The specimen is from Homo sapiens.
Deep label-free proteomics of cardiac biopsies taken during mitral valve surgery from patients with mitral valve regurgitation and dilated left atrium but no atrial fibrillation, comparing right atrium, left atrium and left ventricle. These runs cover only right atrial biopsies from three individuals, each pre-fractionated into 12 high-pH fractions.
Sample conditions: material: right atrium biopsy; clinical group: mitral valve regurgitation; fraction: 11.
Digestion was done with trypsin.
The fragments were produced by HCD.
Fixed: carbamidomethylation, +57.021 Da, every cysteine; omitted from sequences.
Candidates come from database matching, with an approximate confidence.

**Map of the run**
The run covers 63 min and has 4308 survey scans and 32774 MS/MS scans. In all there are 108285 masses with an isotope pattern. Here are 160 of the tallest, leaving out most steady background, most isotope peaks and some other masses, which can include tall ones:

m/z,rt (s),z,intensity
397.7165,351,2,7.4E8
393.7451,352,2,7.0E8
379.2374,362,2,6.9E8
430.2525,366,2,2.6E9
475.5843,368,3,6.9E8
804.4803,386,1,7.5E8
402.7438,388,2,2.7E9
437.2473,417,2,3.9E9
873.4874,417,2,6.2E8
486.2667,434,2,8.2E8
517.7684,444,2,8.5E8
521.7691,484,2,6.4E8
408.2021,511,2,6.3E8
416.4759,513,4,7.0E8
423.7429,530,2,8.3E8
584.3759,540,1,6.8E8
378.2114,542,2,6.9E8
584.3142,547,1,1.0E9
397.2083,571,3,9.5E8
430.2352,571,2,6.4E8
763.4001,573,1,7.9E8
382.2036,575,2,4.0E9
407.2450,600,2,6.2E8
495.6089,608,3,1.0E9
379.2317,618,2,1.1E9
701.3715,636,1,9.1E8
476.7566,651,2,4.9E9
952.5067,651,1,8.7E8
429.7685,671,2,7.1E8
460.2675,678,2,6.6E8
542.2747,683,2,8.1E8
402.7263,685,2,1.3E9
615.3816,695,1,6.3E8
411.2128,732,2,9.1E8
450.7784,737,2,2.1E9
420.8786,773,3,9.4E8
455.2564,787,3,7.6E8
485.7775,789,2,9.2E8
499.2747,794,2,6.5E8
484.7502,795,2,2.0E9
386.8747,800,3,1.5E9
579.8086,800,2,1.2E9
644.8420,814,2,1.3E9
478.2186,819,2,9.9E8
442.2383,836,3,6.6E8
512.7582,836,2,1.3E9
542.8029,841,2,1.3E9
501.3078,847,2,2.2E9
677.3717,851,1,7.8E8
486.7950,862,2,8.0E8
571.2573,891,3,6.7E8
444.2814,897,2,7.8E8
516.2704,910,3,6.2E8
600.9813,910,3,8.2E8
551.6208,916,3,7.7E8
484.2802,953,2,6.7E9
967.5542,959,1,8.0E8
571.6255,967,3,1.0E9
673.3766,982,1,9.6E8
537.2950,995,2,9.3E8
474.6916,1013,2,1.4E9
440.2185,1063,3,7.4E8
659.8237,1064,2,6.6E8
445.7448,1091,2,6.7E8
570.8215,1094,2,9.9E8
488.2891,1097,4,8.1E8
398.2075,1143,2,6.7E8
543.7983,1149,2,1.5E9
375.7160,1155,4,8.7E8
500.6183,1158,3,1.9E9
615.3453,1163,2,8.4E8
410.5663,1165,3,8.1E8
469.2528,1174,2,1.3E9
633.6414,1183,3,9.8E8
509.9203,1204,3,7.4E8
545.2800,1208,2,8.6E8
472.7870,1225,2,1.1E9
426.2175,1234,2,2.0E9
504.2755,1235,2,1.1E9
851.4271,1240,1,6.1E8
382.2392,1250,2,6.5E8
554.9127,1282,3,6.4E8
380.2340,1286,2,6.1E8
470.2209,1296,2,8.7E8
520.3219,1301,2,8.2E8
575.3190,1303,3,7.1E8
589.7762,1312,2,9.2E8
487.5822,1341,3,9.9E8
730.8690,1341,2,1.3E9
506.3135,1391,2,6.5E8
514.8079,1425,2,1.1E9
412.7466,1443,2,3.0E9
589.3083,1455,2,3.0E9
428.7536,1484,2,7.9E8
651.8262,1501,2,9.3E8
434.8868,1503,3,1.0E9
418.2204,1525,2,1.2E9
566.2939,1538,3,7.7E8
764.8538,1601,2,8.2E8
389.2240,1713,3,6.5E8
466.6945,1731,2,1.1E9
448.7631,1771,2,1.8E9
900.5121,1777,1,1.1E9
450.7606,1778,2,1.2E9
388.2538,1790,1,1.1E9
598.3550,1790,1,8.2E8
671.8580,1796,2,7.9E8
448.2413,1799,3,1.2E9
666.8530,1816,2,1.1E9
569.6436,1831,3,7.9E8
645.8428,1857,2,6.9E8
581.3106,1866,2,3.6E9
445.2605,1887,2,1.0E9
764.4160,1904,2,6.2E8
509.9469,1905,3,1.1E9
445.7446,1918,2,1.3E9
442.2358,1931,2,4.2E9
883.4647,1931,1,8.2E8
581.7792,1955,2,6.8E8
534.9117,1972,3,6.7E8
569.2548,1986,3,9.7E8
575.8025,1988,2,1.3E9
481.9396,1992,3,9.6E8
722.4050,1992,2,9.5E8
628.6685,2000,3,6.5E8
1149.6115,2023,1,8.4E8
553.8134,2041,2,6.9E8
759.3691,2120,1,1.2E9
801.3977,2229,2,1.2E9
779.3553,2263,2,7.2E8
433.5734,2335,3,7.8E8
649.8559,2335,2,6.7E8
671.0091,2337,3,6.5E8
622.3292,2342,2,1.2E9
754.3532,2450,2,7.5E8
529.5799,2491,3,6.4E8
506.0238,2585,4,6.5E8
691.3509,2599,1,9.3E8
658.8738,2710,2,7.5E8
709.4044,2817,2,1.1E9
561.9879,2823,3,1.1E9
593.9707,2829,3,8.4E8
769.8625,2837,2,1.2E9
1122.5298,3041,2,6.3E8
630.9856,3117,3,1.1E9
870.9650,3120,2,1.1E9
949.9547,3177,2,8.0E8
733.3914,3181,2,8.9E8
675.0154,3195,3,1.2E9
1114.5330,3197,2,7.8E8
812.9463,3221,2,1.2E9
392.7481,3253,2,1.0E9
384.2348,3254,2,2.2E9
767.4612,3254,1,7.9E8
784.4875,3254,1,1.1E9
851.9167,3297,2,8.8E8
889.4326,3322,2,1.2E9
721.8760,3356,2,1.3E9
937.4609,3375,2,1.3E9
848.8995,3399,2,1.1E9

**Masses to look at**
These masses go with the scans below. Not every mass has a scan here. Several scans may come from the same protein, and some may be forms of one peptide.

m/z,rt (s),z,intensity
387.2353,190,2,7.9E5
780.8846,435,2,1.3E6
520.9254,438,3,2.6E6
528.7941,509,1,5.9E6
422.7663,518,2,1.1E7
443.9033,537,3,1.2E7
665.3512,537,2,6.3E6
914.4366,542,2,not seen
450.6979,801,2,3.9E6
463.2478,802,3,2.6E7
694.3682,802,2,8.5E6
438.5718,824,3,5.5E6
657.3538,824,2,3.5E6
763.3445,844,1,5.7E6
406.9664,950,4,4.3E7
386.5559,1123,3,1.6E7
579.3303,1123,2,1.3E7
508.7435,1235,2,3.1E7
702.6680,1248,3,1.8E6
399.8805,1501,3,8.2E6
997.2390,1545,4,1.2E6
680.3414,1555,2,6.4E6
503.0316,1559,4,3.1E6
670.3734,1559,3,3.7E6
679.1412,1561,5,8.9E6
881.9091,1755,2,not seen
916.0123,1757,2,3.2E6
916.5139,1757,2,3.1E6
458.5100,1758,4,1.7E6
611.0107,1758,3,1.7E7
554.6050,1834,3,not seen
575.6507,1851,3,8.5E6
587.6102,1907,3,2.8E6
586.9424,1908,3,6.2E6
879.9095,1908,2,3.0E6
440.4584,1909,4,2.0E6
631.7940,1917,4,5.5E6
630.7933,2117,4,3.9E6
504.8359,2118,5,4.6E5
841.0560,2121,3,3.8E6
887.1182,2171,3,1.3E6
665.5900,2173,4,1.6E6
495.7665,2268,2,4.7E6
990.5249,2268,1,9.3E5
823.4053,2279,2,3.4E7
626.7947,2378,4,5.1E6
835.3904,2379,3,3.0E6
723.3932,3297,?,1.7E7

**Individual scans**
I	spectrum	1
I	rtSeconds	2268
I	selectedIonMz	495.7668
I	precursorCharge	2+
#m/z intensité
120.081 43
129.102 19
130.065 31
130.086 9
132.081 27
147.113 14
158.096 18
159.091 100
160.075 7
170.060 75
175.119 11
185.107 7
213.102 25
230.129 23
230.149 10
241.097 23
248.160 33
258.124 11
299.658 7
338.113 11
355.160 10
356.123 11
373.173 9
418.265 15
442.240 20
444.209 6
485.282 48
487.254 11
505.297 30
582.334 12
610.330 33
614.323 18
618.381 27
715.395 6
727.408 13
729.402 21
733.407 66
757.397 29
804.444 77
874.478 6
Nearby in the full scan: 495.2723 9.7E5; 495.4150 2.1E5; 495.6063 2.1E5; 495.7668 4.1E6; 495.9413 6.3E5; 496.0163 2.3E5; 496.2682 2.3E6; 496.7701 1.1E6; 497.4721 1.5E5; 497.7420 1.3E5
Proposed peptide: WADLSGITK (0.99)
Matched peaks: 147.11: y1 | 248.16: y2 | 418.27: y4 | 505.30: y5 | 618.38: y6 | 733.41: y7 | 804.44: y8 | 258.12: b2 | 129.10: y1-18 | 130.09: y1-17 | 230.15: y2-18 | 715.40: y7-18 | 230.13: a2 | 487.25: parent-17(2+) | 373.17: internal DLSG | 159.09: imm. W

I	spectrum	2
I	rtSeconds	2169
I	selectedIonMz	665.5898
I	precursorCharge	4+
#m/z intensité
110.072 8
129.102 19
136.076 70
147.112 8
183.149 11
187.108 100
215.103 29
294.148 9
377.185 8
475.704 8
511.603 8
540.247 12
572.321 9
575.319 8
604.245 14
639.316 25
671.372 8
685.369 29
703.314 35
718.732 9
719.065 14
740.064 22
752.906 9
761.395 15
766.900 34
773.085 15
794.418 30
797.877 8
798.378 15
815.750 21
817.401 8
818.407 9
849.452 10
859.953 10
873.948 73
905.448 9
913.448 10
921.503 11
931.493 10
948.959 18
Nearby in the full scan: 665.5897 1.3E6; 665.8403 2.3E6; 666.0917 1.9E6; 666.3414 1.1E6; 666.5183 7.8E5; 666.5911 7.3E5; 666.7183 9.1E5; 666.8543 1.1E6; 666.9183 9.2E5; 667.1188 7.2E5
Proposed peptide: DVYPEPPRRTPVQPNPIVYM(ox)M(ox)K (0.90)
Matched peaks: 147.11: y1 | 294.15: y2 | 604.25: y4 | 703.31: y5 | 913.45: y7 | 931.49: y15(2+) | 761.40: y19(3+) | 815.75: y20(3+) | 215.10: b2 | 873.95: b15(2+) | 129.10: y1-18 | 377.19: y3-64 | 540.25: y4-64 | 639.32: y5-64 | 849.45: y7-64 | 187.11: a2 | 136.08: imm. Y

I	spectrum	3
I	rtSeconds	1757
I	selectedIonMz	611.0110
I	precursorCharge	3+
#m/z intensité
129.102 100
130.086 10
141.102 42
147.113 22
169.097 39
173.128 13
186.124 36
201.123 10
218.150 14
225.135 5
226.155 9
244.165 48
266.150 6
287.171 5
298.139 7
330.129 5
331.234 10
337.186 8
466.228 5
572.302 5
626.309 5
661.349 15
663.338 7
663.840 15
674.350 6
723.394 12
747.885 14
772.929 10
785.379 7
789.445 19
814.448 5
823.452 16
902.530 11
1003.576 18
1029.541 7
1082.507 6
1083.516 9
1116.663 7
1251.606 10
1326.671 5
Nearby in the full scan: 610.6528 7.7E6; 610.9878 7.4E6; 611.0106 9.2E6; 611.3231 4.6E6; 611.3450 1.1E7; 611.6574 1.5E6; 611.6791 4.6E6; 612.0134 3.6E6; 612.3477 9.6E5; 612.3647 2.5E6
Proposed peptide: GKTVEEALTIKNTDIAK (0.99)
Matched peaks: 147.11: y1 | 218.15: y2 | 331.23: y3 | 661.35: y6 | 789.45: y7 | 902.53: y8 | 1003.58: y9 | 1116.66: y10 | 723.39: y13(2+) | 772.93: y14(2+) | 823.45: y15(2+) | 186.12: b2 | 287.17: b3 | 129.10: y1-18 | 130.09: y1-17 | 201.12: y2-17 | 814.45: y15-18(2+) | 169.10: b2-17 | 626.31: b6-18 | 330.13: internal EEA

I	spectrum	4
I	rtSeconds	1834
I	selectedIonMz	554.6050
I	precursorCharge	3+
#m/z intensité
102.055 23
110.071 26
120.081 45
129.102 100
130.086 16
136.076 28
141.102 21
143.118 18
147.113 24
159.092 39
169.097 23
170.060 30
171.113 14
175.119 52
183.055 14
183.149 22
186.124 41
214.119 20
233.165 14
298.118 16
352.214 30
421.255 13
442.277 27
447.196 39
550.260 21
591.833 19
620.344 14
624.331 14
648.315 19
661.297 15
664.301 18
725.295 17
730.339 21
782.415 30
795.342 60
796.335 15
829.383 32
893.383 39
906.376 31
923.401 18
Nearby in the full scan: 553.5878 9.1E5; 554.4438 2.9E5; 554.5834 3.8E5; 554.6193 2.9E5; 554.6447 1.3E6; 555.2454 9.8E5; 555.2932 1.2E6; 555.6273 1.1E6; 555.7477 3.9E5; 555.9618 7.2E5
Proposed peptide: NVGTGLVGAPACGDVM(ox)K (0.90)
Matched peaks: 147.11: y1 | 725.30: y6 | 796.34: y7 | 893.38: y8 | 447.20: y8(2+) | 214.12: b2 | 129.10: y1-18 | 130.09: y1-17 | 661.30: y6-64 | 829.38: y8-64 | 624.33: b7-17 | 186.12: a2

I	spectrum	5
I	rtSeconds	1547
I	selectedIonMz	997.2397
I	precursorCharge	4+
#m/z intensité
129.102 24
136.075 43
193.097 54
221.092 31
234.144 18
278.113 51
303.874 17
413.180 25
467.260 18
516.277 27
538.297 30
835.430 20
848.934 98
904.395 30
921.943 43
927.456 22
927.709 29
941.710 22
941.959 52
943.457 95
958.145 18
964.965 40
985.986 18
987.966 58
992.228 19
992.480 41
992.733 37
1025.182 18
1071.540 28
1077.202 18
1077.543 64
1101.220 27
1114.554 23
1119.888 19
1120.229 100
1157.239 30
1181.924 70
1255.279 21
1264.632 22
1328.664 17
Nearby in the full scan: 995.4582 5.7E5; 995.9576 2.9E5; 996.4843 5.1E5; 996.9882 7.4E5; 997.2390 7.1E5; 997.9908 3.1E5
Proposed peptide: unassigned

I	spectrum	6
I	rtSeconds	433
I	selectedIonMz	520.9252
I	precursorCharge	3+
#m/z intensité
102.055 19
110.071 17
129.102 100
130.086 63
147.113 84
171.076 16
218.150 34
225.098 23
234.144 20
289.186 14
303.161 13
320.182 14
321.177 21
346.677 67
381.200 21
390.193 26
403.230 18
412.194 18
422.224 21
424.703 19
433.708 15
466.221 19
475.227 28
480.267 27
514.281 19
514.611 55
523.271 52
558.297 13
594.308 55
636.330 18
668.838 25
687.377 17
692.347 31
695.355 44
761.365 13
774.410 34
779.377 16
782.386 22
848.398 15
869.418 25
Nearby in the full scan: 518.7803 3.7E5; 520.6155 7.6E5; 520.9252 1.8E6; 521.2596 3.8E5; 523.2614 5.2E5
Proposed peptide: SHRVPDSSTATTSSK (0.99)
Matched peaks: 147.11: y1 | 234.14: y2 | 321.18: y3 | 422.22: y4 | 523.27: y5 | 594.31: y6 | 695.36: y7 | 782.39: y8 | 869.42: y9 | 668.84: y13(2+) | 225.10: b2 | 381.20: b3 | 480.27: b4 | 692.35: b6 | 346.68: b6(2+) | 779.38: b7 | 390.19: b7(2+) | 433.71: b8(2+) | 129.10: y1-18 | 130.09: y1-17 | 761.37: b7-18 | 848.40: b8-18 | 424.70: b8-18(2+) | 475.23: b9-18(2+) | 110.07: imm. H

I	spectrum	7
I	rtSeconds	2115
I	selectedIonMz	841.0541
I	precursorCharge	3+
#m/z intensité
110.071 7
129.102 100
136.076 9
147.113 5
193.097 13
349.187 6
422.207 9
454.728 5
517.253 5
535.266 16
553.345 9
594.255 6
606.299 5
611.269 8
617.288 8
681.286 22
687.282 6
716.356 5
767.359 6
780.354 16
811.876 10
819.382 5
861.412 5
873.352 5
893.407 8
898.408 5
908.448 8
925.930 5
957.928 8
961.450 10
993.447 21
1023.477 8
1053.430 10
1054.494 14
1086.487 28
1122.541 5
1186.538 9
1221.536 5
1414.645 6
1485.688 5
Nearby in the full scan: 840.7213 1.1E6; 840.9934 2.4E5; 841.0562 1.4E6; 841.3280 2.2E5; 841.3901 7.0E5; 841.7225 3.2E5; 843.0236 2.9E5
Proposed peptide: GYKWAEYHADIYDKVSGDM(ox)QK picked at isotope +1 (0.99)
Matched peaks: 147.11: y1 | 422.21: y3 | 594.26: y5 | 681.29: y6 | 780.35: y7 | 908.45: y8 | 454.73: y8(2+) | 1023.48: y9 | 1186.54: y10 | 1414.65: y12 | 1485.69: y13 | 811.88: y14(2+) | 893.41: y15(2+) | 957.93: y16(2+) | 993.45: y17(2+) | 1086.49: y18(2+) | 767.36: y19(3+) | 349.19: b3 | 535.27: b4 | 606.30: b5 | 898.41: b7 | 1221.54: b10 | 611.27: b10(2+) | 129.10: y1-18 | 617.29: y6-64 | 716.36: y7-64 | 1122.54: y10-64 | 861.41: y15-64(2+) | 925.93: y16-64(2+) | 961.45: y17-64(2+) | 1054.49: y18-64(2+) | 517.25: b4-18 | 193.10: a2 | 819.38: parent-64(3+) | 110.07: imm. H | 136.08: imm. Y

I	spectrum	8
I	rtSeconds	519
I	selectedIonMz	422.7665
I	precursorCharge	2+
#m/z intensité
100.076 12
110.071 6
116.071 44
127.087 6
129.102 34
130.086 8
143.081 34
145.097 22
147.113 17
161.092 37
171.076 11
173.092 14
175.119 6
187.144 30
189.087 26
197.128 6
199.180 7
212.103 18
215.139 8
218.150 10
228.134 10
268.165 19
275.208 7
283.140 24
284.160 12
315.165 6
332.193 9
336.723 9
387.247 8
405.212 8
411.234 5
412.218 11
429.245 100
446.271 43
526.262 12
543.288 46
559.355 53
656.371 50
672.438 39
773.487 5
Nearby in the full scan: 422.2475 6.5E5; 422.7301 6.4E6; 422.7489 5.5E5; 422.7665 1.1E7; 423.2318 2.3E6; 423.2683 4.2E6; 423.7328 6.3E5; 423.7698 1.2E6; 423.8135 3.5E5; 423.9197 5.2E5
Proposed peptide: ATLLGNKK (0.99)
Matched peaks: 147.11: y1 | 275.21: y2 | 446.27: y4 | 559.36: y5 | 672.44: y6 | 336.72: y6(2+) | 773.49: y7 | 387.25: y7(2+) | 173.09: b2 | 129.10: y1-18 | 130.09: y1-17 | 429.25: y4-17 | 268.17: b3-18 | 145.10: a2 | 187.14: internal TL-28 | 197.13: internal TL-18 | 215.14: internal TL

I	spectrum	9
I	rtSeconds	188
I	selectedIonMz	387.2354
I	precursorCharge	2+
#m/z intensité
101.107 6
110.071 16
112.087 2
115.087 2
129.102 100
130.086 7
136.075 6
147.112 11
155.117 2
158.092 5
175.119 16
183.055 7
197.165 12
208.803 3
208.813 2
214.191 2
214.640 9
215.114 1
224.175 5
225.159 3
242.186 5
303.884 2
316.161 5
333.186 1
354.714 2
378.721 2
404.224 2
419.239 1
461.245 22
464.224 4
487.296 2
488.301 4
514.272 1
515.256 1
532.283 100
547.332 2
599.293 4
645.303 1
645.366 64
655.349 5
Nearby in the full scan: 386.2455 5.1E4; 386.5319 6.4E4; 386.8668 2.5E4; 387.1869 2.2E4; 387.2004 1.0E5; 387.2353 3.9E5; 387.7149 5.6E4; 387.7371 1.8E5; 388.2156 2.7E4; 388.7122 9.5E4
Proposed peptide: KLAGATGR (0.99)
Matched peaks: 175.12: y1 | 333.19: y3 | 404.22: y4 | 461.25: y5 | 532.28: y6 | 645.37: y7 | 242.19: b2 | 158.09: y1-17 | 215.11: y2-17 | 316.16: y3-17 | 514.27: y6-18 | 515.26: y6-17 | 224.18: b2-18 | 225.16: b2-17 | 101.11: a1 | 214.19: a2 | 378.72: parent-17(2+) | 112.09: imm. R-17

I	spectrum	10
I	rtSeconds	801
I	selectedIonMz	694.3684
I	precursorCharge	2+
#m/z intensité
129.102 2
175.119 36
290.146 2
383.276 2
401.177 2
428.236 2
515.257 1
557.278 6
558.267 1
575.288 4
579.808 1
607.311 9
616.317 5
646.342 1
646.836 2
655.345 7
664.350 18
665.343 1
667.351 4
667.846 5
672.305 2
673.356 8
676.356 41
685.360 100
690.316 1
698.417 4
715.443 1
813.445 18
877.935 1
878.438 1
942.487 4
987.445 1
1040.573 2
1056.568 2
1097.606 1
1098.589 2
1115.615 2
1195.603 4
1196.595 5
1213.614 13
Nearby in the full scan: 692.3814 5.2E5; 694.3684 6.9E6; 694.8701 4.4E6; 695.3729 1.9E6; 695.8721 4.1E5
Proposed peptide: LLRVSEDERDR (0.99)
Matched peaks: 175.12: y1 | 290.15: y2 | 575.29: y4 | 690.32: y5 | 383.28: b3 | 698.42: b6 | 813.45: b7 | 942.49: b8 | 1098.59: b9 | 1213.61: b10 | 607.31: b10(2+) | 428.24: y3-18 | 557.28: y4-18 | 558.27: y4-17 | 672.31: y5-18 | 401.18: y6-18(2+) | 987.45: y8-18 | 1195.60: b10-18 | 1196.60: b10-17 | 685.36: parent-18(2+)

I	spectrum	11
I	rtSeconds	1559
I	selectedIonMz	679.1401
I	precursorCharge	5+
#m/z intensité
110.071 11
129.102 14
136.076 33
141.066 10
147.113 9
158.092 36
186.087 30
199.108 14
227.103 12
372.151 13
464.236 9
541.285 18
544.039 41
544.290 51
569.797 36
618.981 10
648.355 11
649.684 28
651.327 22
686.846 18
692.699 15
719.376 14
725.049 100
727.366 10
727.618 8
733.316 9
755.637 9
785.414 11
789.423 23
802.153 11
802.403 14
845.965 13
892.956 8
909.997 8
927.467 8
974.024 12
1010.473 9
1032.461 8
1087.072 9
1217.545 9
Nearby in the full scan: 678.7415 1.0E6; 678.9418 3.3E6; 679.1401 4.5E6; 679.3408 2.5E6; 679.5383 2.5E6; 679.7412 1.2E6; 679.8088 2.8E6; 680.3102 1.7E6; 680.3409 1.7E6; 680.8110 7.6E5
Proposed peptide: ISHQSQDKKIHVYGYSM(ox)AYGPAQHAISTEK picked at isotope +1 (0.90)
Matched peaks: 147.11: y1 | 464.24: y4 | 648.36: y6 | 785.41: y7 | 541.29: y10(2+) | 569.80: y11(2+) | 651.33: y12(2+) | 686.85: y13(2+) | 892.96: b15(2+) | 129.10: y1-18 | 927.47: b16-18(2+) | 110.07: imm. H | 136.08: imm. Y

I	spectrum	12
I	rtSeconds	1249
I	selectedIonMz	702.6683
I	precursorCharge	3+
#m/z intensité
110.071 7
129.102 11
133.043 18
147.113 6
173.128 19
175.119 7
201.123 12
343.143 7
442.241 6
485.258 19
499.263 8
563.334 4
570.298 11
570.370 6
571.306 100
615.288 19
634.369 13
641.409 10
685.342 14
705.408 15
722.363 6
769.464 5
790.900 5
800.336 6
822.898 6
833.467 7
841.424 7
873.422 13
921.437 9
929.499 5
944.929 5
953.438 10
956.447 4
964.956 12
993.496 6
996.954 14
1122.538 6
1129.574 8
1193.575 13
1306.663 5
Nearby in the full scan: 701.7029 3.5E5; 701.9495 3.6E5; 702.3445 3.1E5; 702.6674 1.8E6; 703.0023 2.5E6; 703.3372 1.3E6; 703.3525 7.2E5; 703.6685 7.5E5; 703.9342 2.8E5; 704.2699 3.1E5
Proposed peptide: LSCTSNHLAECQAAM(ox)LRK (0.99)
Matched peaks: 147.11: y1 | 563.33: y4 | 634.37: y5 | 705.41: y6 | 833.47: y7 | 993.50: y8 | 1122.54: y9 | 1193.58: y10 | 1306.66: y11 | 722.36: y12(2+) | 822.90: y14(2+) | 873.42: y15(2+) | 953.44: y16(2+) | 996.95: y17(2+) | 201.12: b2 | 800.34: b7 | 129.10: y1-18 | 570.37: y5-64 | 641.41: y6-64 | 769.46: y7-64 | 929.50: y8-64 | 1129.57: y10-64 | 790.90: y14-64(2+) | 841.42: y15-64(2+) | 921.44: y16-64(2+) | 944.93: y16-17(2+) | 964.96: y17-64(2+) | 343.14: b3-18 | 173.13: a2 | 110.07: imm. H | 133.04: imm. C(cam)

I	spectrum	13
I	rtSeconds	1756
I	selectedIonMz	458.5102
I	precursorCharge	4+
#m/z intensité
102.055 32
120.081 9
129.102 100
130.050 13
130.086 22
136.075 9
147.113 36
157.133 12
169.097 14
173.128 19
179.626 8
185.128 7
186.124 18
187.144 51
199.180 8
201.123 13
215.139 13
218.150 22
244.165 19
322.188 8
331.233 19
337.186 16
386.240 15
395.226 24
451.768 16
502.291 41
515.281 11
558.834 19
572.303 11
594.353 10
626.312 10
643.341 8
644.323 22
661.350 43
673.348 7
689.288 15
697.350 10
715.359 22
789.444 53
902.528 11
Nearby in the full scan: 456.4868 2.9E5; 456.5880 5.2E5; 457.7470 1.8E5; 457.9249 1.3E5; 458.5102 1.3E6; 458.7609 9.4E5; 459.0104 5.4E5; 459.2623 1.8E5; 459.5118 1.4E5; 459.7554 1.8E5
Same neutral mass as scan 3, in a different charge state and at about the same time. Recurring here: that scan's b2, y1, y2, y3, y6, y7 and y8.
Proposed peptide: GKTVEEALTIKNTDIAK (0.99)
Matched peaks: 147.11: y1 | 218.15: y2 | 331.23: y3 | 661.35: y6 | 789.44: y7 | 395.23: y7(2+) | 902.53: y8 | 451.77: y8(2+) | 502.29: y9(2+) | 558.83: y10(2+) | 594.35: y11(2+) | 186.12: b2 | 386.24: b4 | 515.28: b5 | 644.32: b6 | 715.36: b7 | 129.10: y1-18 | 130.09: y1-17 | 201.12: y2-17 | 643.34: y6-18 | 169.10: b2-17 | 626.31: b6-18 | 697.35: b7-18 | 157.13: internal AL-28 | 185.13: internal AL | 187.14: internal LT-28 | 215.14: internal LT | 102.06: imm. E

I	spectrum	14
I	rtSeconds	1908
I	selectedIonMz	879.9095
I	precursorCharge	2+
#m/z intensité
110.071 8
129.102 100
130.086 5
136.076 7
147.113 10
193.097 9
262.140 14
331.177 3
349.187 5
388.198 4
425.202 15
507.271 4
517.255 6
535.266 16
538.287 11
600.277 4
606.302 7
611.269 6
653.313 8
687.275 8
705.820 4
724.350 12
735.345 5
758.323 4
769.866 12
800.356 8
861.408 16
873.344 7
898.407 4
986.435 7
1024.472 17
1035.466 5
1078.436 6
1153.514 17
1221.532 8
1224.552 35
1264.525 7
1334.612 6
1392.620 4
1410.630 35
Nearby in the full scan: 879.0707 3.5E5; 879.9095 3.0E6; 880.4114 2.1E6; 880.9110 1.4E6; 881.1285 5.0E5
Proposed peptide: GYKWAEYHADIYDK (0.99)
Matched peaks: 147.11: y1 | 262.14: y2 | 425.20: y3 | 538.29: y4 | 653.31: y5 | 724.35: y6 | 861.41: y7 | 1024.47: y8 | 1153.51: y9 | 1224.55: y10 | 1410.63: y11 | 705.82: y11(2+) | 769.87: y12(2+) | 349.19: b3 | 535.27: b4 | 606.30: b5 | 735.35: b6 | 898.41: b7 | 1035.47: b8 | 1221.53: b10 | 611.27: b10(2+) | 1334.61: b11 | 129.10: y1-18 | 130.09: y1-17 | 1392.62: y11-18 | 331.18: b3-18 | 517.26: b4-18 | 193.10: a2 | 507.27: a4 | 110.07: imm. H | 136.08: imm. Y

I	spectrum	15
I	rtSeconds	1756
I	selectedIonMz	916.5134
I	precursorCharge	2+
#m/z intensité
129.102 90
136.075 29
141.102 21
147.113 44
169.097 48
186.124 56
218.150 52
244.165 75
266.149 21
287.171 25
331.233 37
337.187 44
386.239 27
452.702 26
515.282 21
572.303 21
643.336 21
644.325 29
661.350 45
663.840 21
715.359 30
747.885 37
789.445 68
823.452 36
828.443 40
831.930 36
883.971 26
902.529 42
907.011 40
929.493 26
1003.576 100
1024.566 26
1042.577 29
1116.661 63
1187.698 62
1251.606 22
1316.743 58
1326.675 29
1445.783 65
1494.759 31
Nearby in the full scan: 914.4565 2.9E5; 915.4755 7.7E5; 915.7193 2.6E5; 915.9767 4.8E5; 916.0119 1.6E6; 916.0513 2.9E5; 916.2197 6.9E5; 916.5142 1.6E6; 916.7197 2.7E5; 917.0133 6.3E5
Proposed peptide: GKTVEEALTIKNTDIAK picked at isotope +1 (0.99)
Matched peaks: 147.11: y1 | 218.15: y2 | 331.23: y3 | 661.35: y6 | 789.45: y7 | 902.53: y8 | 1003.58: y9 | 1116.66: y10 | 1187.70: y11 | 1316.74: y12 | 1445.78: y13 | 823.45: y15(2+) | 186.12: b2 | 287.17: b3 | 386.24: b4 | 515.28: b5 | 644.33: b6 | 715.36: b7 | 828.44: b8 | 929.49: b9 | 1042.58: b10 | 129.10: y1-18 | 643.34: y6-18 | 169.10: b2-17 | 1024.57: b10-18 | 907.01: parent-18(2+)

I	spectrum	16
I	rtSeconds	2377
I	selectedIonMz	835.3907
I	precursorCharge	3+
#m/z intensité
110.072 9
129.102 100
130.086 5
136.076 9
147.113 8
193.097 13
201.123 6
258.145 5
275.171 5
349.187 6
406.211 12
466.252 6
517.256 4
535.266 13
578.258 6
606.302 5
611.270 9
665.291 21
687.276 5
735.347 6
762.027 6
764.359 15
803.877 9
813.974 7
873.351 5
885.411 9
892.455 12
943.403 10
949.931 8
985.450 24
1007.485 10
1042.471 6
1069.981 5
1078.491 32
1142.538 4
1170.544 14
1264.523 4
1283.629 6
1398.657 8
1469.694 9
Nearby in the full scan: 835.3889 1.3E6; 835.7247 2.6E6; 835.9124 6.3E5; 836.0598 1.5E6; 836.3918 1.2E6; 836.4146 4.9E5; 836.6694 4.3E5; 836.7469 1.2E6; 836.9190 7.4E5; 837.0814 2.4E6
Compared with scan 14, this peptide measures about 745.35 Da heavier. Recurring here: scan 14's b3, b4, b5, b6, b10(2+) and y1. Moved by the same mass: scan 14's y2 to 1007.49 (y9 here), y3 to 1170.54 (y10 here), y4 to 1283.63 (y11 here), y5 to 1398.66 (y12 here), y6 to 1469.69 (y13 here).
Proposed peptide: GYKWAEYHADIYDKVSGDMQK (0.99)
Matched peaks: 147.11: y1 | 275.17: y2 | 406.21: y3 | 578.26: y5 | 665.29: y6 | 764.36: y7 | 892.46: y8 | 1007.49: y9 | 1170.54: y10 | 1283.63: y11 | 1398.66: y12 | 1469.69: y13 | 803.88: y14(2+) | 885.41: y15(2+) | 949.93: y16(2+) | 985.45: y17(2+) | 1078.49: y18(2+) | 1142.54: y19(2+) | 762.03: y19(3+) | 349.19: b3 | 535.27: b4 | 606.30: b5 | 735.35: b6 | 611.27: b10(2+) | 129.10: y1-18 | 130.09: y1-17 | 258.15: y2-17 | 1069.98: y18-17(2+) | 517.26: b4-18 | 193.10: a2 | 110.07: imm. H | 136.08: imm. Y

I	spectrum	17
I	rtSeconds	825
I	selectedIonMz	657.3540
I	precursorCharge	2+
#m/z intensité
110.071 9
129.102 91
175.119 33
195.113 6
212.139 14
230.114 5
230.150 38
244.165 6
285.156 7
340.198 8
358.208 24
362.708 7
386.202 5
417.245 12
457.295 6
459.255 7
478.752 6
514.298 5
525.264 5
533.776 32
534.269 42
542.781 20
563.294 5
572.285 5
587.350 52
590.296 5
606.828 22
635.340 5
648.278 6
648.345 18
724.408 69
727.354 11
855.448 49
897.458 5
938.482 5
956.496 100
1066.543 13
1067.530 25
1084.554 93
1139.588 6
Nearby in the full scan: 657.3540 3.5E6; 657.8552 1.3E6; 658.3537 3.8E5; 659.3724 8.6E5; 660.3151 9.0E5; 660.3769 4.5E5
Proposed peptide: TKQTMHGILER (0.99)
Matched peaks: 175.12: y1 | 417.25: y3 | 587.35: y5 | 724.41: y6 | 362.71: y6(2+) | 855.45: y7 | 956.50: y8 | 478.75: y8(2+) | 1084.55: y9 | 542.78: y9(2+) | 606.83: y10(2+) | 230.15: b2 | 358.21: b3 | 459.26: b4 | 590.30: b5 | 727.35: b6 | 897.46: b8 | 1139.59: b10 | 938.48: y8-18 | 1066.54: y9-18 | 1067.53: y9-17 | 533.78: y9-18(2+) | 534.27: y9-17(2+) | 212.14: b2-18 | 340.20: b3-18 | 572.29: b5-18 | 648.35: parent-18(2+) | 230.11: internal QT | 110.07: imm. H

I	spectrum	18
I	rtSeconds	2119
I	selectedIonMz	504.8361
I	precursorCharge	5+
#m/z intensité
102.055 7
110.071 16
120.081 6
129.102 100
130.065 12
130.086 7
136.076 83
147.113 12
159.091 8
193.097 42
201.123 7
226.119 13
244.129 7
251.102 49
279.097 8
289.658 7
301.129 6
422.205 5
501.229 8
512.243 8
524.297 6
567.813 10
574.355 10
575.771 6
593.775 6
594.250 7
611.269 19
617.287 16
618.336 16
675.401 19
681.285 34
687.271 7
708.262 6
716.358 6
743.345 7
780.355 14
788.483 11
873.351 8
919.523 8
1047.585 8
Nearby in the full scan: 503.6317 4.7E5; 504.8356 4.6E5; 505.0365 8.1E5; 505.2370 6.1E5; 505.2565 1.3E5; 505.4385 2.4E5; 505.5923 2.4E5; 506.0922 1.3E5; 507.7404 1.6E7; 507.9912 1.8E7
Against scan 16, this peptide measures about 15.99 Da heavier. Recurring here: that scan's b10(2+) and y1. Moved by the same mass: scan 16's y3 to 422.21, y5 to 594.25, y6 to 681.29, y7 to 780.36.
Proposed peptide: GYKWAEYHADIYDKVSGDM(ox)QK (0.90)
Matched peaks: 147.11: y1 | 422.21: y3 | 594.25: y5 | 681.29: y6 | 780.36: y7 | 512.24: y9(2+) | 593.78: y10(2+) | 743.35: y13(2+) | 611.27: b10(2+) | 129.10: y1-18 | 130.09: y1-17 | 617.29: y6-64 | 716.36: y7-64 | 193.10: a2 | 501.23: parent-18(5+) | 244.13: internal DK | 301.13: internal YH | 102.06: imm. E | 110.07: imm. H | 136.08: imm. Y | 159.09: imm. W
Apparently also in the isolation window: DYTSGAMLTGELKK, 3+, precursor 505.26. Ions: 279.10: b2 | 574.36: y5 | 675.40: y6 | 788.48: y7 | 919.52: y8 | 1047.59: y10

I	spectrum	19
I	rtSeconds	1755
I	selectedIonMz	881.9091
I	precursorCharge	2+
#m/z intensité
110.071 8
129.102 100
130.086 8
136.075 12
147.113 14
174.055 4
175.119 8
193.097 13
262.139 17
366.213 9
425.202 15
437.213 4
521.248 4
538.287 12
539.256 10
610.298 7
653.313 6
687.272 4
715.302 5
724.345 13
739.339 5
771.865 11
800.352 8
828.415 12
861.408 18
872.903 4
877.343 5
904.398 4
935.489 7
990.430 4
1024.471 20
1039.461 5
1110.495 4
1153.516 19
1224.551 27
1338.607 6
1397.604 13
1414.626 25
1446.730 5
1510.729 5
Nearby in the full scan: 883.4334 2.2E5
Relative to scan 14, the neutral mass is about 4.00 Da heavier. Shared peaks include that scan's y3, y4, y5, y6, y7, y8, y9 and y10. Moved by the same mass: scan 14's b4 to 539.26, b5 to 610.30, b6 to 739.34, b8 to 1039.46, b11 to 1338.61.
Proposed peptide: GYKW(kyn)AEYHADIYDK (0.90)
Matched peaks: 147.11: y1 | 262.14: y2 | 425.20: y3 | 538.29: y4 | 653.31: y5 | 724.35: y6 | 861.41: y7 | 1024.47: y8 | 1153.52: y9 | 1224.55: y10 | 1414.63: y11 | 771.87: y12(2+) | 539.26: b4 | 610.30: b5 | 739.34: b6 | 1039.46: b8 | 1110.50: b9 | 1338.61: b11 | 129.10: y1-18 | 130.09: y1-17 | 1397.60: y11-17 | 521.25: b4-18 | 193.10: a2 | 872.90: parent-18(2+) | 437.21: internal HADI | 110.07: imm. H | 136.08: imm. Y

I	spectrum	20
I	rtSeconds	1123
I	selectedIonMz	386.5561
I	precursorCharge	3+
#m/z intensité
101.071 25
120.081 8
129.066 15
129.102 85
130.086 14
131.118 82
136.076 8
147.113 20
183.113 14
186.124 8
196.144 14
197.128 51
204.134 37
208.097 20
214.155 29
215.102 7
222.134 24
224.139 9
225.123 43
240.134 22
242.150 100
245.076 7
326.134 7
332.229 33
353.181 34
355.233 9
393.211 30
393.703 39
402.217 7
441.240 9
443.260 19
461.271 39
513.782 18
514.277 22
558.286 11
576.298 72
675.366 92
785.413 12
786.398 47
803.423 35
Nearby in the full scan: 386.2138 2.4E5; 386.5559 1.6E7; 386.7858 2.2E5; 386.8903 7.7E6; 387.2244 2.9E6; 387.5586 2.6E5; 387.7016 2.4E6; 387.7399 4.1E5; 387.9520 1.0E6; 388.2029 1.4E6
Proposed peptide: LQIQVDEKGK (0.99)
Matched peaks: 147.11: y1 | 204.13: y2 | 332.23: y3 | 461.27: y4 | 576.30: y5 | 675.37: y6 | 803.42: y7 | 402.22: y7(2+) | 242.15: b2 | 355.23: b3 | 129.10: y1-18 | 130.09: y1-17 | 186.12: y2-18 | 443.26: y4-18 | 222.13: y4-18(2+) | 558.29: y5-18 | 785.41: y7-18 | 786.40: y7-17 | 393.21: y7-18(2+) | 393.70: y7-17(2+) | 513.78: y9-18(2+) | 514.28: y9-17(2+) | 224.14: b2-18 | 225.12: b2-17 | 214.16: a2 | 215.10: internal VD | 245.08: internal DE | 101.07: imm. Q

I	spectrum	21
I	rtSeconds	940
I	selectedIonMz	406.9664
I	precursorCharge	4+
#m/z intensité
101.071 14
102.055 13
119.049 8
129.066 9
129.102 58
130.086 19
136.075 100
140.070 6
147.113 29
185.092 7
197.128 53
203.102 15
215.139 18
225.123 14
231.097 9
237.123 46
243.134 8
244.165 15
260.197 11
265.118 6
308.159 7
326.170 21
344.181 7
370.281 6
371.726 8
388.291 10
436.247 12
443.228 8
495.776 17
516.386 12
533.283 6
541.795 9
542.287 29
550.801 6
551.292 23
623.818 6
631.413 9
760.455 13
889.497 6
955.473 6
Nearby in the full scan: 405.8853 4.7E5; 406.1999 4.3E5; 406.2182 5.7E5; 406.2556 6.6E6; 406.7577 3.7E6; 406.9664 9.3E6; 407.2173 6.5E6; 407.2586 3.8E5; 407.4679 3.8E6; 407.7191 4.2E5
Proposed peptide: not identified

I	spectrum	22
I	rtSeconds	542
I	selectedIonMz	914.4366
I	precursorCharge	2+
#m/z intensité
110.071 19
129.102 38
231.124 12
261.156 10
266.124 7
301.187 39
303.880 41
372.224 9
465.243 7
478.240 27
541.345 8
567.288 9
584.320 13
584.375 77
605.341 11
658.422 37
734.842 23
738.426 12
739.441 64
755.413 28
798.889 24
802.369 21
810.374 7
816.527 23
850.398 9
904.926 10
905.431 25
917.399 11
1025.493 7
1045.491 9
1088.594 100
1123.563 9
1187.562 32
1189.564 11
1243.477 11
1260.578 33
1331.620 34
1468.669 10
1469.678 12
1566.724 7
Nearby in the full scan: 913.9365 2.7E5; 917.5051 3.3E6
Proposed peptide: TEKHASQKDYSSGFGGK picked at isotope +1 (0.99)
Matched peaks: 261.16: y3 | 465.24: y5 | 802.37: y8 | 917.40: y9 | 1045.49: y10 | 1260.58: y12 | 1331.62: y13 | 1468.67: y14 | 734.84: y14(2+) | 798.89: y15(2+) | 567.29: b5 | 1025.49: b9 | 1566.72: b14 | 129.10: y1-18 | 478.24: b4-18 | 904.93: parent-18(2+) | 905.43: parent-17(2+) | 110.07: imm. H | 1469.68: y14 iso1

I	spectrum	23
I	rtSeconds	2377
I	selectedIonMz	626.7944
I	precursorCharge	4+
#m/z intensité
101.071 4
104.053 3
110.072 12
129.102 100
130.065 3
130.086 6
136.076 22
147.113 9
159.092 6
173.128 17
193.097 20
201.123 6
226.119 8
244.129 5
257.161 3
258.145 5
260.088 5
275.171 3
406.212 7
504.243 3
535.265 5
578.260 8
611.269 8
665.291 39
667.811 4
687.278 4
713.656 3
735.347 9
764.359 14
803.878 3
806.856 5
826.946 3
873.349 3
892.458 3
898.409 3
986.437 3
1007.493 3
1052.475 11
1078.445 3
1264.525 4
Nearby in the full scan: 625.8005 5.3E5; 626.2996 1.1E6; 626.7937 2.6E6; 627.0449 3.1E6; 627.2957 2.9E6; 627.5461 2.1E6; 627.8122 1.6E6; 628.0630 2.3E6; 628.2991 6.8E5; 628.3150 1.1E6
Same neutral mass as scan 16, in a different charge state and at about the same time. Recurring here: scan 16's y1, y2, y3, y5, y6, y7, y8 and y14(2+).
Proposed peptide: GYKWAEYHADIYDKVSGDMQK (0.99)
Matched peaks: 147.11: y1 | 275.17: y2 | 406.21: y3 | 578.26: y5 | 665.29: y6 | 764.36: y7 | 892.46: y8 | 504.24: y9(2+) | 803.88: y14(2+) | 535.27: b4 | 735.35: b6 | 898.41: b7 | 611.27: b10(2+) | 667.81: b11(2+) | 806.86: b13(2+) | 129.10: y1-18 | 130.09: y1-17 | 257.16: y2-18 | 258.15: y2-17 | 193.10: a2 | 244.13: internal DK | 260.09: internal SGD | 101.07: imm. Q | 104.05: imm. M | 110.07: imm. H | 136.08: imm. Y | 159.09: imm. W

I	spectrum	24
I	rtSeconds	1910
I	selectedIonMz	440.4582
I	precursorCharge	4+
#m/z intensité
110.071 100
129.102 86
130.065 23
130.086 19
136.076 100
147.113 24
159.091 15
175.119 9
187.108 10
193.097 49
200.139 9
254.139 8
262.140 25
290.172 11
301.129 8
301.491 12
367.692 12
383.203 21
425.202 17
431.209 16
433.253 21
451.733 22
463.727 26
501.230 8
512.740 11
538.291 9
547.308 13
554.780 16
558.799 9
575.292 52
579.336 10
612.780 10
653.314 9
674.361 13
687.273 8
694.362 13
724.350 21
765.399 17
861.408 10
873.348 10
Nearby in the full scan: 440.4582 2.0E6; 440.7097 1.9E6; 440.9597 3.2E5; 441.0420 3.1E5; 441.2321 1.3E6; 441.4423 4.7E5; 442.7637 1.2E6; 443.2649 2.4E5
Same neutral mass as scan 14, in a different charge state and at about the same time. The peaks in common include scan 14's y1, y2, y3, y4, y5, y6 and y7.
Proposed peptide: GYKWAEYHADIYDK (0.99)
Matched peaks: 147.11: y1 | 262.14: y2 | 425.20: y3 | 538.29: y4 | 653.31: y5 | 724.35: y6 | 861.41: y7 | 431.21: y7(2+) | 512.74: y8(2+) | 612.78: y10(2+) | 129.10: y1-18 | 130.09: y1-17 | 193.10: a2 | 301.13: internal YH | 110.07: imm. H | 136.08: imm. Y | 159.09: imm. W

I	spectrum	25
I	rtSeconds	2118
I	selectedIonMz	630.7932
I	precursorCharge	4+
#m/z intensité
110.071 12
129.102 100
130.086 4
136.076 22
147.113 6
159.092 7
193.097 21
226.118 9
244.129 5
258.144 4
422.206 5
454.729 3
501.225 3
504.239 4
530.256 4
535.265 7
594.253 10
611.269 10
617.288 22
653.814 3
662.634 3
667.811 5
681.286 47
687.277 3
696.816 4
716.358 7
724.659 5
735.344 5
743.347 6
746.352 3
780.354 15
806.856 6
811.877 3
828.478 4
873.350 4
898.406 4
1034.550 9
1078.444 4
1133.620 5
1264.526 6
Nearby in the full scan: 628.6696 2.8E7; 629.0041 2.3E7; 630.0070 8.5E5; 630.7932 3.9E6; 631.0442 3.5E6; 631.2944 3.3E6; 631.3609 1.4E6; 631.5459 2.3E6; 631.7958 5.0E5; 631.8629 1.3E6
The same neutral mass as scan 18, at another charge and at about the same time. The peaks in common include scan 18's b10(2+), y1, y3, y5, y6, y7 and y13(2+).
Proposed peptide: GYKWAEYHADIYDKVSGDM(ox)QK (0.99)
Matched peaks: 147.11: y1 | 422.21: y3 | 594.25: y5 | 681.29: y6 | 780.35: y7 | 454.73: y8(2+) | 743.35: y13(2+) | 811.88: y14(2+) | 662.63: y17(3+) | 724.66: y18(3+) | 535.27: b4 | 735.34: b6 | 898.41: b7 | 611.27: b10(2+) | 667.81: b11(2+) | 806.86: b13(2+) | 129.10: y1-18 | 130.09: y1-17 | 258.14: y2-17 | 530.26: y5-64 | 617.29: y6-64 | 716.36: y7-64 | 193.10: a2 | 244.13: internal DK | 110.07: imm. H | 136.08: imm. Y | 159.09: imm. W

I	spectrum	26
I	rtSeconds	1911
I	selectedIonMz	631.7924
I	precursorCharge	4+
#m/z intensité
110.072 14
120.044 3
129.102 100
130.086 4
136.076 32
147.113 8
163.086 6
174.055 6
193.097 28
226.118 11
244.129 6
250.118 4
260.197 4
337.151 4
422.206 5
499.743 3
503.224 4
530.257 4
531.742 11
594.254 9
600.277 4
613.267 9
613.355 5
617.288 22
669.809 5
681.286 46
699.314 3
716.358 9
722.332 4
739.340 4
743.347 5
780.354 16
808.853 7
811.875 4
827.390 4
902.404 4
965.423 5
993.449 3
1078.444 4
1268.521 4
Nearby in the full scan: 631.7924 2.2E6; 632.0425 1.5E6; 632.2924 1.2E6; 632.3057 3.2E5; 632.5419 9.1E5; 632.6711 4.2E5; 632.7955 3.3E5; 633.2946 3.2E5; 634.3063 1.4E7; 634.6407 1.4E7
Against scan 18, the neutral mass is about 4.00 Da heavier. Shared peaks include scan 18's y1, y3, y5, y6, y7 and y13(2+). Moved by the same mass, divided by the ion's charge: scan 18's b10(2+) to 613.27.
Proposed peptide: GYKW(kyn)AEYHADIYDKVSGDM(ox)QK (0.85); or other (0.15)
Matched peaks: 147.11: y1 | 422.21: y3 | 594.25: y5 | 681.29: y6 | 780.35: y7 | 743.35: y13(2+) | 811.88: y14(2+) | 993.45: y17(2+) | 739.34: b6 | 902.40: b7 | 613.27: b10(2+) | 669.81: b11(2+) | 808.85: b13(2+) | 129.10: y1-18 | 130.09: y1-17 | 530.26: y5-64 | 617.29: y6-64 | 716.36: y7-64 | 699.31: y12-17(2+) | 193.10: a2 | 244.13: internal DK | 110.07: imm. H | 136.08: imm. Y

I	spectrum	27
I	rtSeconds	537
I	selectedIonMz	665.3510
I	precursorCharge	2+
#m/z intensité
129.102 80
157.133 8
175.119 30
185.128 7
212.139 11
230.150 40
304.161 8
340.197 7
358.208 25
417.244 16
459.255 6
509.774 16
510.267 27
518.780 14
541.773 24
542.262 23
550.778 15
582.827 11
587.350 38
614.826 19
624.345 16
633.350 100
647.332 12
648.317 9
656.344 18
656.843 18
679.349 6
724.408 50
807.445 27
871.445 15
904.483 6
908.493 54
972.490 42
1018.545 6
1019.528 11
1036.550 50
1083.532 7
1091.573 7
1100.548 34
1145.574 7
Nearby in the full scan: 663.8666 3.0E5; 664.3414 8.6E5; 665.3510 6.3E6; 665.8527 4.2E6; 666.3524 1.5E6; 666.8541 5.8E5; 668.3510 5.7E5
Relative to scan 17, the neutral mass is about 15.99 Da heavier. Recurring here: that scan's b2, b3, b4, y1, y3, y5 and y6. Shifted by that mass, divided by the ion's charge: scan 17's y7 to 871.45, y8 to 972.49, y9 to 1100.55, y9(2+) to 550.78, y10(2+) to 614.83.
Proposed peptide: TKQTM(ox)HGILER (0.99)
Matched peaks: 175.12: y1 | 304.16: y2 | 417.24: y3 | 587.35: y5 | 724.41: y6 | 871.45: y7 | 972.49: y8 | 1100.55: y9 | 550.78: y9(2+) | 614.83: y10(2+) | 230.15: b2 | 358.21: b3 | 459.26: b4 | 807.45: y7-64 | 908.49: y8-64 | 1036.55: y9-64 | 1083.53: y9-17 | 518.78: y9-64(2+) | 541.77: y9-18(2+) | 542.26: y9-17(2+) | 582.83: y10-64(2+) | 212.14: b2-18 | 340.20: b3-18 | 679.35: b6-64 | 633.35: parent-64(2+) | 656.34: parent-18(2+) | 656.84: parent-17(2+)

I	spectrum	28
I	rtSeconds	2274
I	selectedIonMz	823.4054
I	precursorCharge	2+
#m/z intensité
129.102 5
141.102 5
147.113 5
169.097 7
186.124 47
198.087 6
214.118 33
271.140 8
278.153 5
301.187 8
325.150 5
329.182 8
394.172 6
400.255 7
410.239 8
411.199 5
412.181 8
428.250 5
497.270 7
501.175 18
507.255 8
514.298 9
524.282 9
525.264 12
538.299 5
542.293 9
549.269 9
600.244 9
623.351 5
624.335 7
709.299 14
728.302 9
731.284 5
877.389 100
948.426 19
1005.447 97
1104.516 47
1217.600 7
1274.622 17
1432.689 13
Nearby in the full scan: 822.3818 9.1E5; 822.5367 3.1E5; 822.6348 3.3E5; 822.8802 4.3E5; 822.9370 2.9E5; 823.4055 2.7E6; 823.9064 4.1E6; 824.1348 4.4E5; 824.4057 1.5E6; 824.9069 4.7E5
Compared with scan 4, the neutral mass is about 16.00 Da lighter. Shared peaks include scan 4's b2 and y1. Shifted by that mass: scan 4's y6 to 709.30, y8 to 877.39.
Proposed peptide: NVGTGLVGAPACGDVMK (0.99)
Matched peaks: 147.11: y1 | 278.15: y2 | 549.27: y5 | 709.30: y6 | 877.39: y8 | 948.43: y9 | 1005.45: y10 | 1104.52: y11 | 1217.60: y12 | 1274.62: y13 | 1432.69: y15 | 214.12: b2 | 271.14: b3 | 542.29: b6 | 129.10: y1-18 | 411.20: b5-18 | 412.18: b5-17 | 524.28: b6-18 | 525.26: b6-17 | 623.35: b7-18 | 624.34: b7-17 | 186.12: a2 | 514.30: a6 | 141.10: internal AP-28 | 169.10: internal AP | 329.18: internal GTGL | 501.18: internal PACGD | 600.24: internal PACGDV

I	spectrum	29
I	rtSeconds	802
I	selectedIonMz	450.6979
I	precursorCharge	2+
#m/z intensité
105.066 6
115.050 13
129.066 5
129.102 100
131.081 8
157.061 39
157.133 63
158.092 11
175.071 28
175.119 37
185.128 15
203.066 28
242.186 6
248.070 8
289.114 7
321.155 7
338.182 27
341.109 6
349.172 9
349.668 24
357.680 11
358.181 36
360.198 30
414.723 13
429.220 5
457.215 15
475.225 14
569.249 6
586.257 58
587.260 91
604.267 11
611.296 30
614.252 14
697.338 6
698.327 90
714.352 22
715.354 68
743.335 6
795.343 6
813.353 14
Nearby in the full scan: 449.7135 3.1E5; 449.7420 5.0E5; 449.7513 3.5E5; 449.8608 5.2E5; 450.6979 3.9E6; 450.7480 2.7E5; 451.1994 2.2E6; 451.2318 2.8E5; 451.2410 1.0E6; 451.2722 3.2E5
Proposed peptide: SDSCLYR (0.98)
Matched peaks: 175.12: y1 | 338.18: y2 | 611.30: y4 | 698.33: y5 | 349.67: y5(2+) | 813.35: y6 | 203.07: b2 | 158.09: y1-17 | 321.16: y2-17 | 795.34: y6-18 | 175.07: a2

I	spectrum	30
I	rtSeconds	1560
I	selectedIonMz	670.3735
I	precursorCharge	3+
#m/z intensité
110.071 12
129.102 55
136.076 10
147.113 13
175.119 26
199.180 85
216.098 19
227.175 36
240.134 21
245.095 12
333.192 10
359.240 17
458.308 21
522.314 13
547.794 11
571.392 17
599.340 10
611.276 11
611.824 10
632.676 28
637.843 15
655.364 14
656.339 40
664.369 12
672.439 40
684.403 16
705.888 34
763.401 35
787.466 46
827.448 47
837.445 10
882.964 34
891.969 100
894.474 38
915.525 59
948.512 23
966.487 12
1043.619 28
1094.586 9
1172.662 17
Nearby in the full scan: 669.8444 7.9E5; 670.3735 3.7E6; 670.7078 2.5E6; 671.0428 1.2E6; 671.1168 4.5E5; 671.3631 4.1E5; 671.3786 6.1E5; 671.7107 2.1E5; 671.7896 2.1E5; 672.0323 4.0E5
Proposed peptide: LLEKDTHEKQDTLVALR (0.99)
Matched peaks: 175.12: y1 | 359.24: y3 | 458.31: y4 | 571.39: y5 | 672.44: y6 | 787.47: y7 | 915.53: y8 | 1043.62: y9 | 522.31: y9(2+) | 1172.66: y10 | 655.36: y11(2+) | 705.89: y12(2+) | 763.40: y13(2+) | 827.45: y14(2+) | 891.97: y15(2+) | 948.51: y16(2+) | 632.68: y16(3+) | 227.18: b2 | 599.34: b5 | 837.45: b7 | 966.49: b8 | 1094.59: b9 | 547.79: b9(2+) | 611.82: b10(2+) | 882.96: y15-18(2+) | 199.18: a2 | 664.37: parent-18(3+) | 110.07: imm. H

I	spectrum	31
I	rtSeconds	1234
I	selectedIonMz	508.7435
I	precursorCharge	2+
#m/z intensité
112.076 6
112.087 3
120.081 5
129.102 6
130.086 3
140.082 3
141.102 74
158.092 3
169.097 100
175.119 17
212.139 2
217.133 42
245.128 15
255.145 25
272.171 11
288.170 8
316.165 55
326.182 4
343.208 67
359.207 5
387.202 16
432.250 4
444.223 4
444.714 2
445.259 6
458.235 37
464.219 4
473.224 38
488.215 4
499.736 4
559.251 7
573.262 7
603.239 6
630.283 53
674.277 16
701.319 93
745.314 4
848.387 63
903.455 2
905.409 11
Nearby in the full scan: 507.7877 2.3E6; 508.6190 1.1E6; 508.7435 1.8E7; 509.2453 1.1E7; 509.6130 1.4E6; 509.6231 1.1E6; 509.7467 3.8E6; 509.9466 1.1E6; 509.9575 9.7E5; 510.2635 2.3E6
Proposed peptide: not identified

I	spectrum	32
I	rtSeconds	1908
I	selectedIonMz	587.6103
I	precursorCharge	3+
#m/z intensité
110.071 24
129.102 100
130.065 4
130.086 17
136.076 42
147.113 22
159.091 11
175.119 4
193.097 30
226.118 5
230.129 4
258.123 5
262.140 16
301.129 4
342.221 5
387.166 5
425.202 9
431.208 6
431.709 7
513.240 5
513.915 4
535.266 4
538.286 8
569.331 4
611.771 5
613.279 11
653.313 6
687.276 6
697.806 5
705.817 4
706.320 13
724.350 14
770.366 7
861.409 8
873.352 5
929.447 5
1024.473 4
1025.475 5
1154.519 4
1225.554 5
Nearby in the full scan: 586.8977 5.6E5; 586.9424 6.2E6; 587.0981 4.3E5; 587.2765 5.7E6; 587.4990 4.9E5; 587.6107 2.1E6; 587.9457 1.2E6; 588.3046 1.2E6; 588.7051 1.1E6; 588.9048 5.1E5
Proposed peptide: GYKWAEYHADIYDK picked at isotope +2 (0.99)
Matched peaks: 147.11: y1 | 262.14: y2 | 425.20: y3 | 538.29: y4 | 653.31: y5 | 724.35: y6 | 861.41: y7 | 431.21: y7(2+) | 1024.47: y8 | 705.82: y11(2+) | 535.27: b4 | 129.10: y1-18 | 130.09: y1-17 | 193.10: a2 | 230.13: internal WA-28 | 258.12: internal WA | 301.13: internal YH | 387.17: internal WAE | 110.07: imm. H | 136.08: imm. Y | 159.09: imm. W | 431.71: y7(2+) iso1 | 706.32: y11(2+) iso1 | 1025.48: y8 iso1

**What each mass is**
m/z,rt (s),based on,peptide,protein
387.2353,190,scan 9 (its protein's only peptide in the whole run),KLAGATGR,DECR2 (rests on one peptide)
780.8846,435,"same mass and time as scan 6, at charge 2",SHRVPDSSTATTSSK,SPHKAP
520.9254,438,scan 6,SHRVPDSSTATTSSK,SPHKAP
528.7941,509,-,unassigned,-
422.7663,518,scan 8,ATLLGNKK,FYCO1
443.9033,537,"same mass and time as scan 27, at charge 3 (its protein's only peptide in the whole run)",TKQTM(ox)HGILER,TIGAR (rests on one peptide)
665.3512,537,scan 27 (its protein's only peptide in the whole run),TKQTM(ox)HGILER,TIGAR (rests on one peptide)
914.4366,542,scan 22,TEKHASQKDYSSGFGGK picked at isotope +1,CTTN
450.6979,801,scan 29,SDSCLYR,SPHKAP
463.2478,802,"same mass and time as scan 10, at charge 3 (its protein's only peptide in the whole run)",LLRVSEDERDR,TPM1 (rests on one peptide)
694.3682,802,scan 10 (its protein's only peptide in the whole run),LLRVSEDERDR,TPM1 (rests on one peptide)
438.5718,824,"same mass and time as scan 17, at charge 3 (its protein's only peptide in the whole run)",TKQTMHGILER,TIGAR (rests on one peptide)
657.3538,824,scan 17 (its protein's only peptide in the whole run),TKQTMHGILER,TIGAR (rests on one peptide)
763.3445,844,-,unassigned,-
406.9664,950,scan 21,unassigned,-
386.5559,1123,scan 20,LQIQVDEKGK,ISCU
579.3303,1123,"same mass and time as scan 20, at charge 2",LQIQVDEKGK,ISCU
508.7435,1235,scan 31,unassigned,-
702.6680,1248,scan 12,LSCTSNHLAECQAAM(ox)LRK,FYCO1
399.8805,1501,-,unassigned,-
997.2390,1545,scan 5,unassigned,-
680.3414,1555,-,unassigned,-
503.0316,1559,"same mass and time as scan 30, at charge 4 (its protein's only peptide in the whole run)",LLEKDTHEKQDTLVALR,RUFY1 (rests on one peptide)
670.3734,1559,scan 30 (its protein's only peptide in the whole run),LLEKDTHEKQDTLVALR,RUFY1 (rests on one peptide)
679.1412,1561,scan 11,ISHQSQDKKIHVYGYSM(ox)AYGPAQHAISTEK picked at isotope +1,PHPT1
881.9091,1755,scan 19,GYKW(kyn)AEYHADIYDK,PHPT1
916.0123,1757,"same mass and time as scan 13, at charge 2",GKTVEEALTIKNTDIAK,ISCU
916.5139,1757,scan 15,GKTVEEALTIKNTDIAK picked at isotope +1,ISCU
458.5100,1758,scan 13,GKTVEEALTIKNTDIAK,ISCU
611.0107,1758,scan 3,GKTVEEALTIKNTDIAK,ISCU
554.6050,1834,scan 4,NVGTGLVGAPACGDVM(ox)K,ISCU
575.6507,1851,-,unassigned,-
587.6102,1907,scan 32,GYKWAEYHADIYDK picked at isotope +2,PHPT1
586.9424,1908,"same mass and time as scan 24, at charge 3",GYKWAEYHADIYDK,PHPT1
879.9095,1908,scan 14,GYKWAEYHADIYDK,PHPT1
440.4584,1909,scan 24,GYKWAEYHADIYDK,PHPT1
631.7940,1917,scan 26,GYKW(kyn)AEYHADIYDKVSGDM(ox)QK,PHPT1
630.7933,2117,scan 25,GYKWAEYHADIYDKVSGDM(ox)QK,PHPT1
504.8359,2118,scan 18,GYKWAEYHADIYDKVSGDM(ox)QK,PHPT1
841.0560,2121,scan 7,GYKWAEYHADIYDKVSGDM(ox)QK picked at isotope +1,PHPT1
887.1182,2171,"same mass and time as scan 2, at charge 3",DVYPEPPRRTPVQPNPIVYM(ox)M(ox)K,NDUFB10
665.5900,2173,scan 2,DVYPEPPRRTPVQPNPIVYM(ox)M(ox)K,NDUFB10
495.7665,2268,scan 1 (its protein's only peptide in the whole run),WADLSGITK,SERPINA4 (rests on one peptide)
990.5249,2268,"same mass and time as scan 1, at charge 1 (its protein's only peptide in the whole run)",WADLSGITK,SERPINA4 (rests on one peptide)
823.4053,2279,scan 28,NVGTGLVGAPACGDVMK,ISCU
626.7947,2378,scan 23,GYKWAEYHADIYDKVSGDMQK,PHPT1
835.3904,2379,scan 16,GYKWAEYHADIYDKVSGDMQK,PHPT1
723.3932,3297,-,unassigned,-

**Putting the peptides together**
- Scans 3, 4, 13, 15, 20 and 28: 3 peptides of Iron-sulfur cluster assembly enzyme ISCU (ISCU, Q9H1K1). These scans cover residues 58-84 and 111-127 of its 167 residues.
- Scans 6 and 29: 2 peptides of A-kinase anchor protein SPHKAP (SPHKAP, Q2M3C7). These scans cover residues 817-831 and 1288-1294 of its 1700 residues.
- Scans 7, 11, 14, 16, 18, 19, 23, 24, 25, 26 and 32: 3 peptides of 14 kDa phosphohistidine phosphatase (PHPT1, Q9NRX4). These scans cover residues 46-66 and 79-108 of its 125 residues.
- Scans 8 and 12: 2 peptides of FYVE and coiled-coil domain-containing protein 1 (FYCO1, Q9BQS8). These scans cover residues 61-68 and 1060-1077 of its 1478 residues.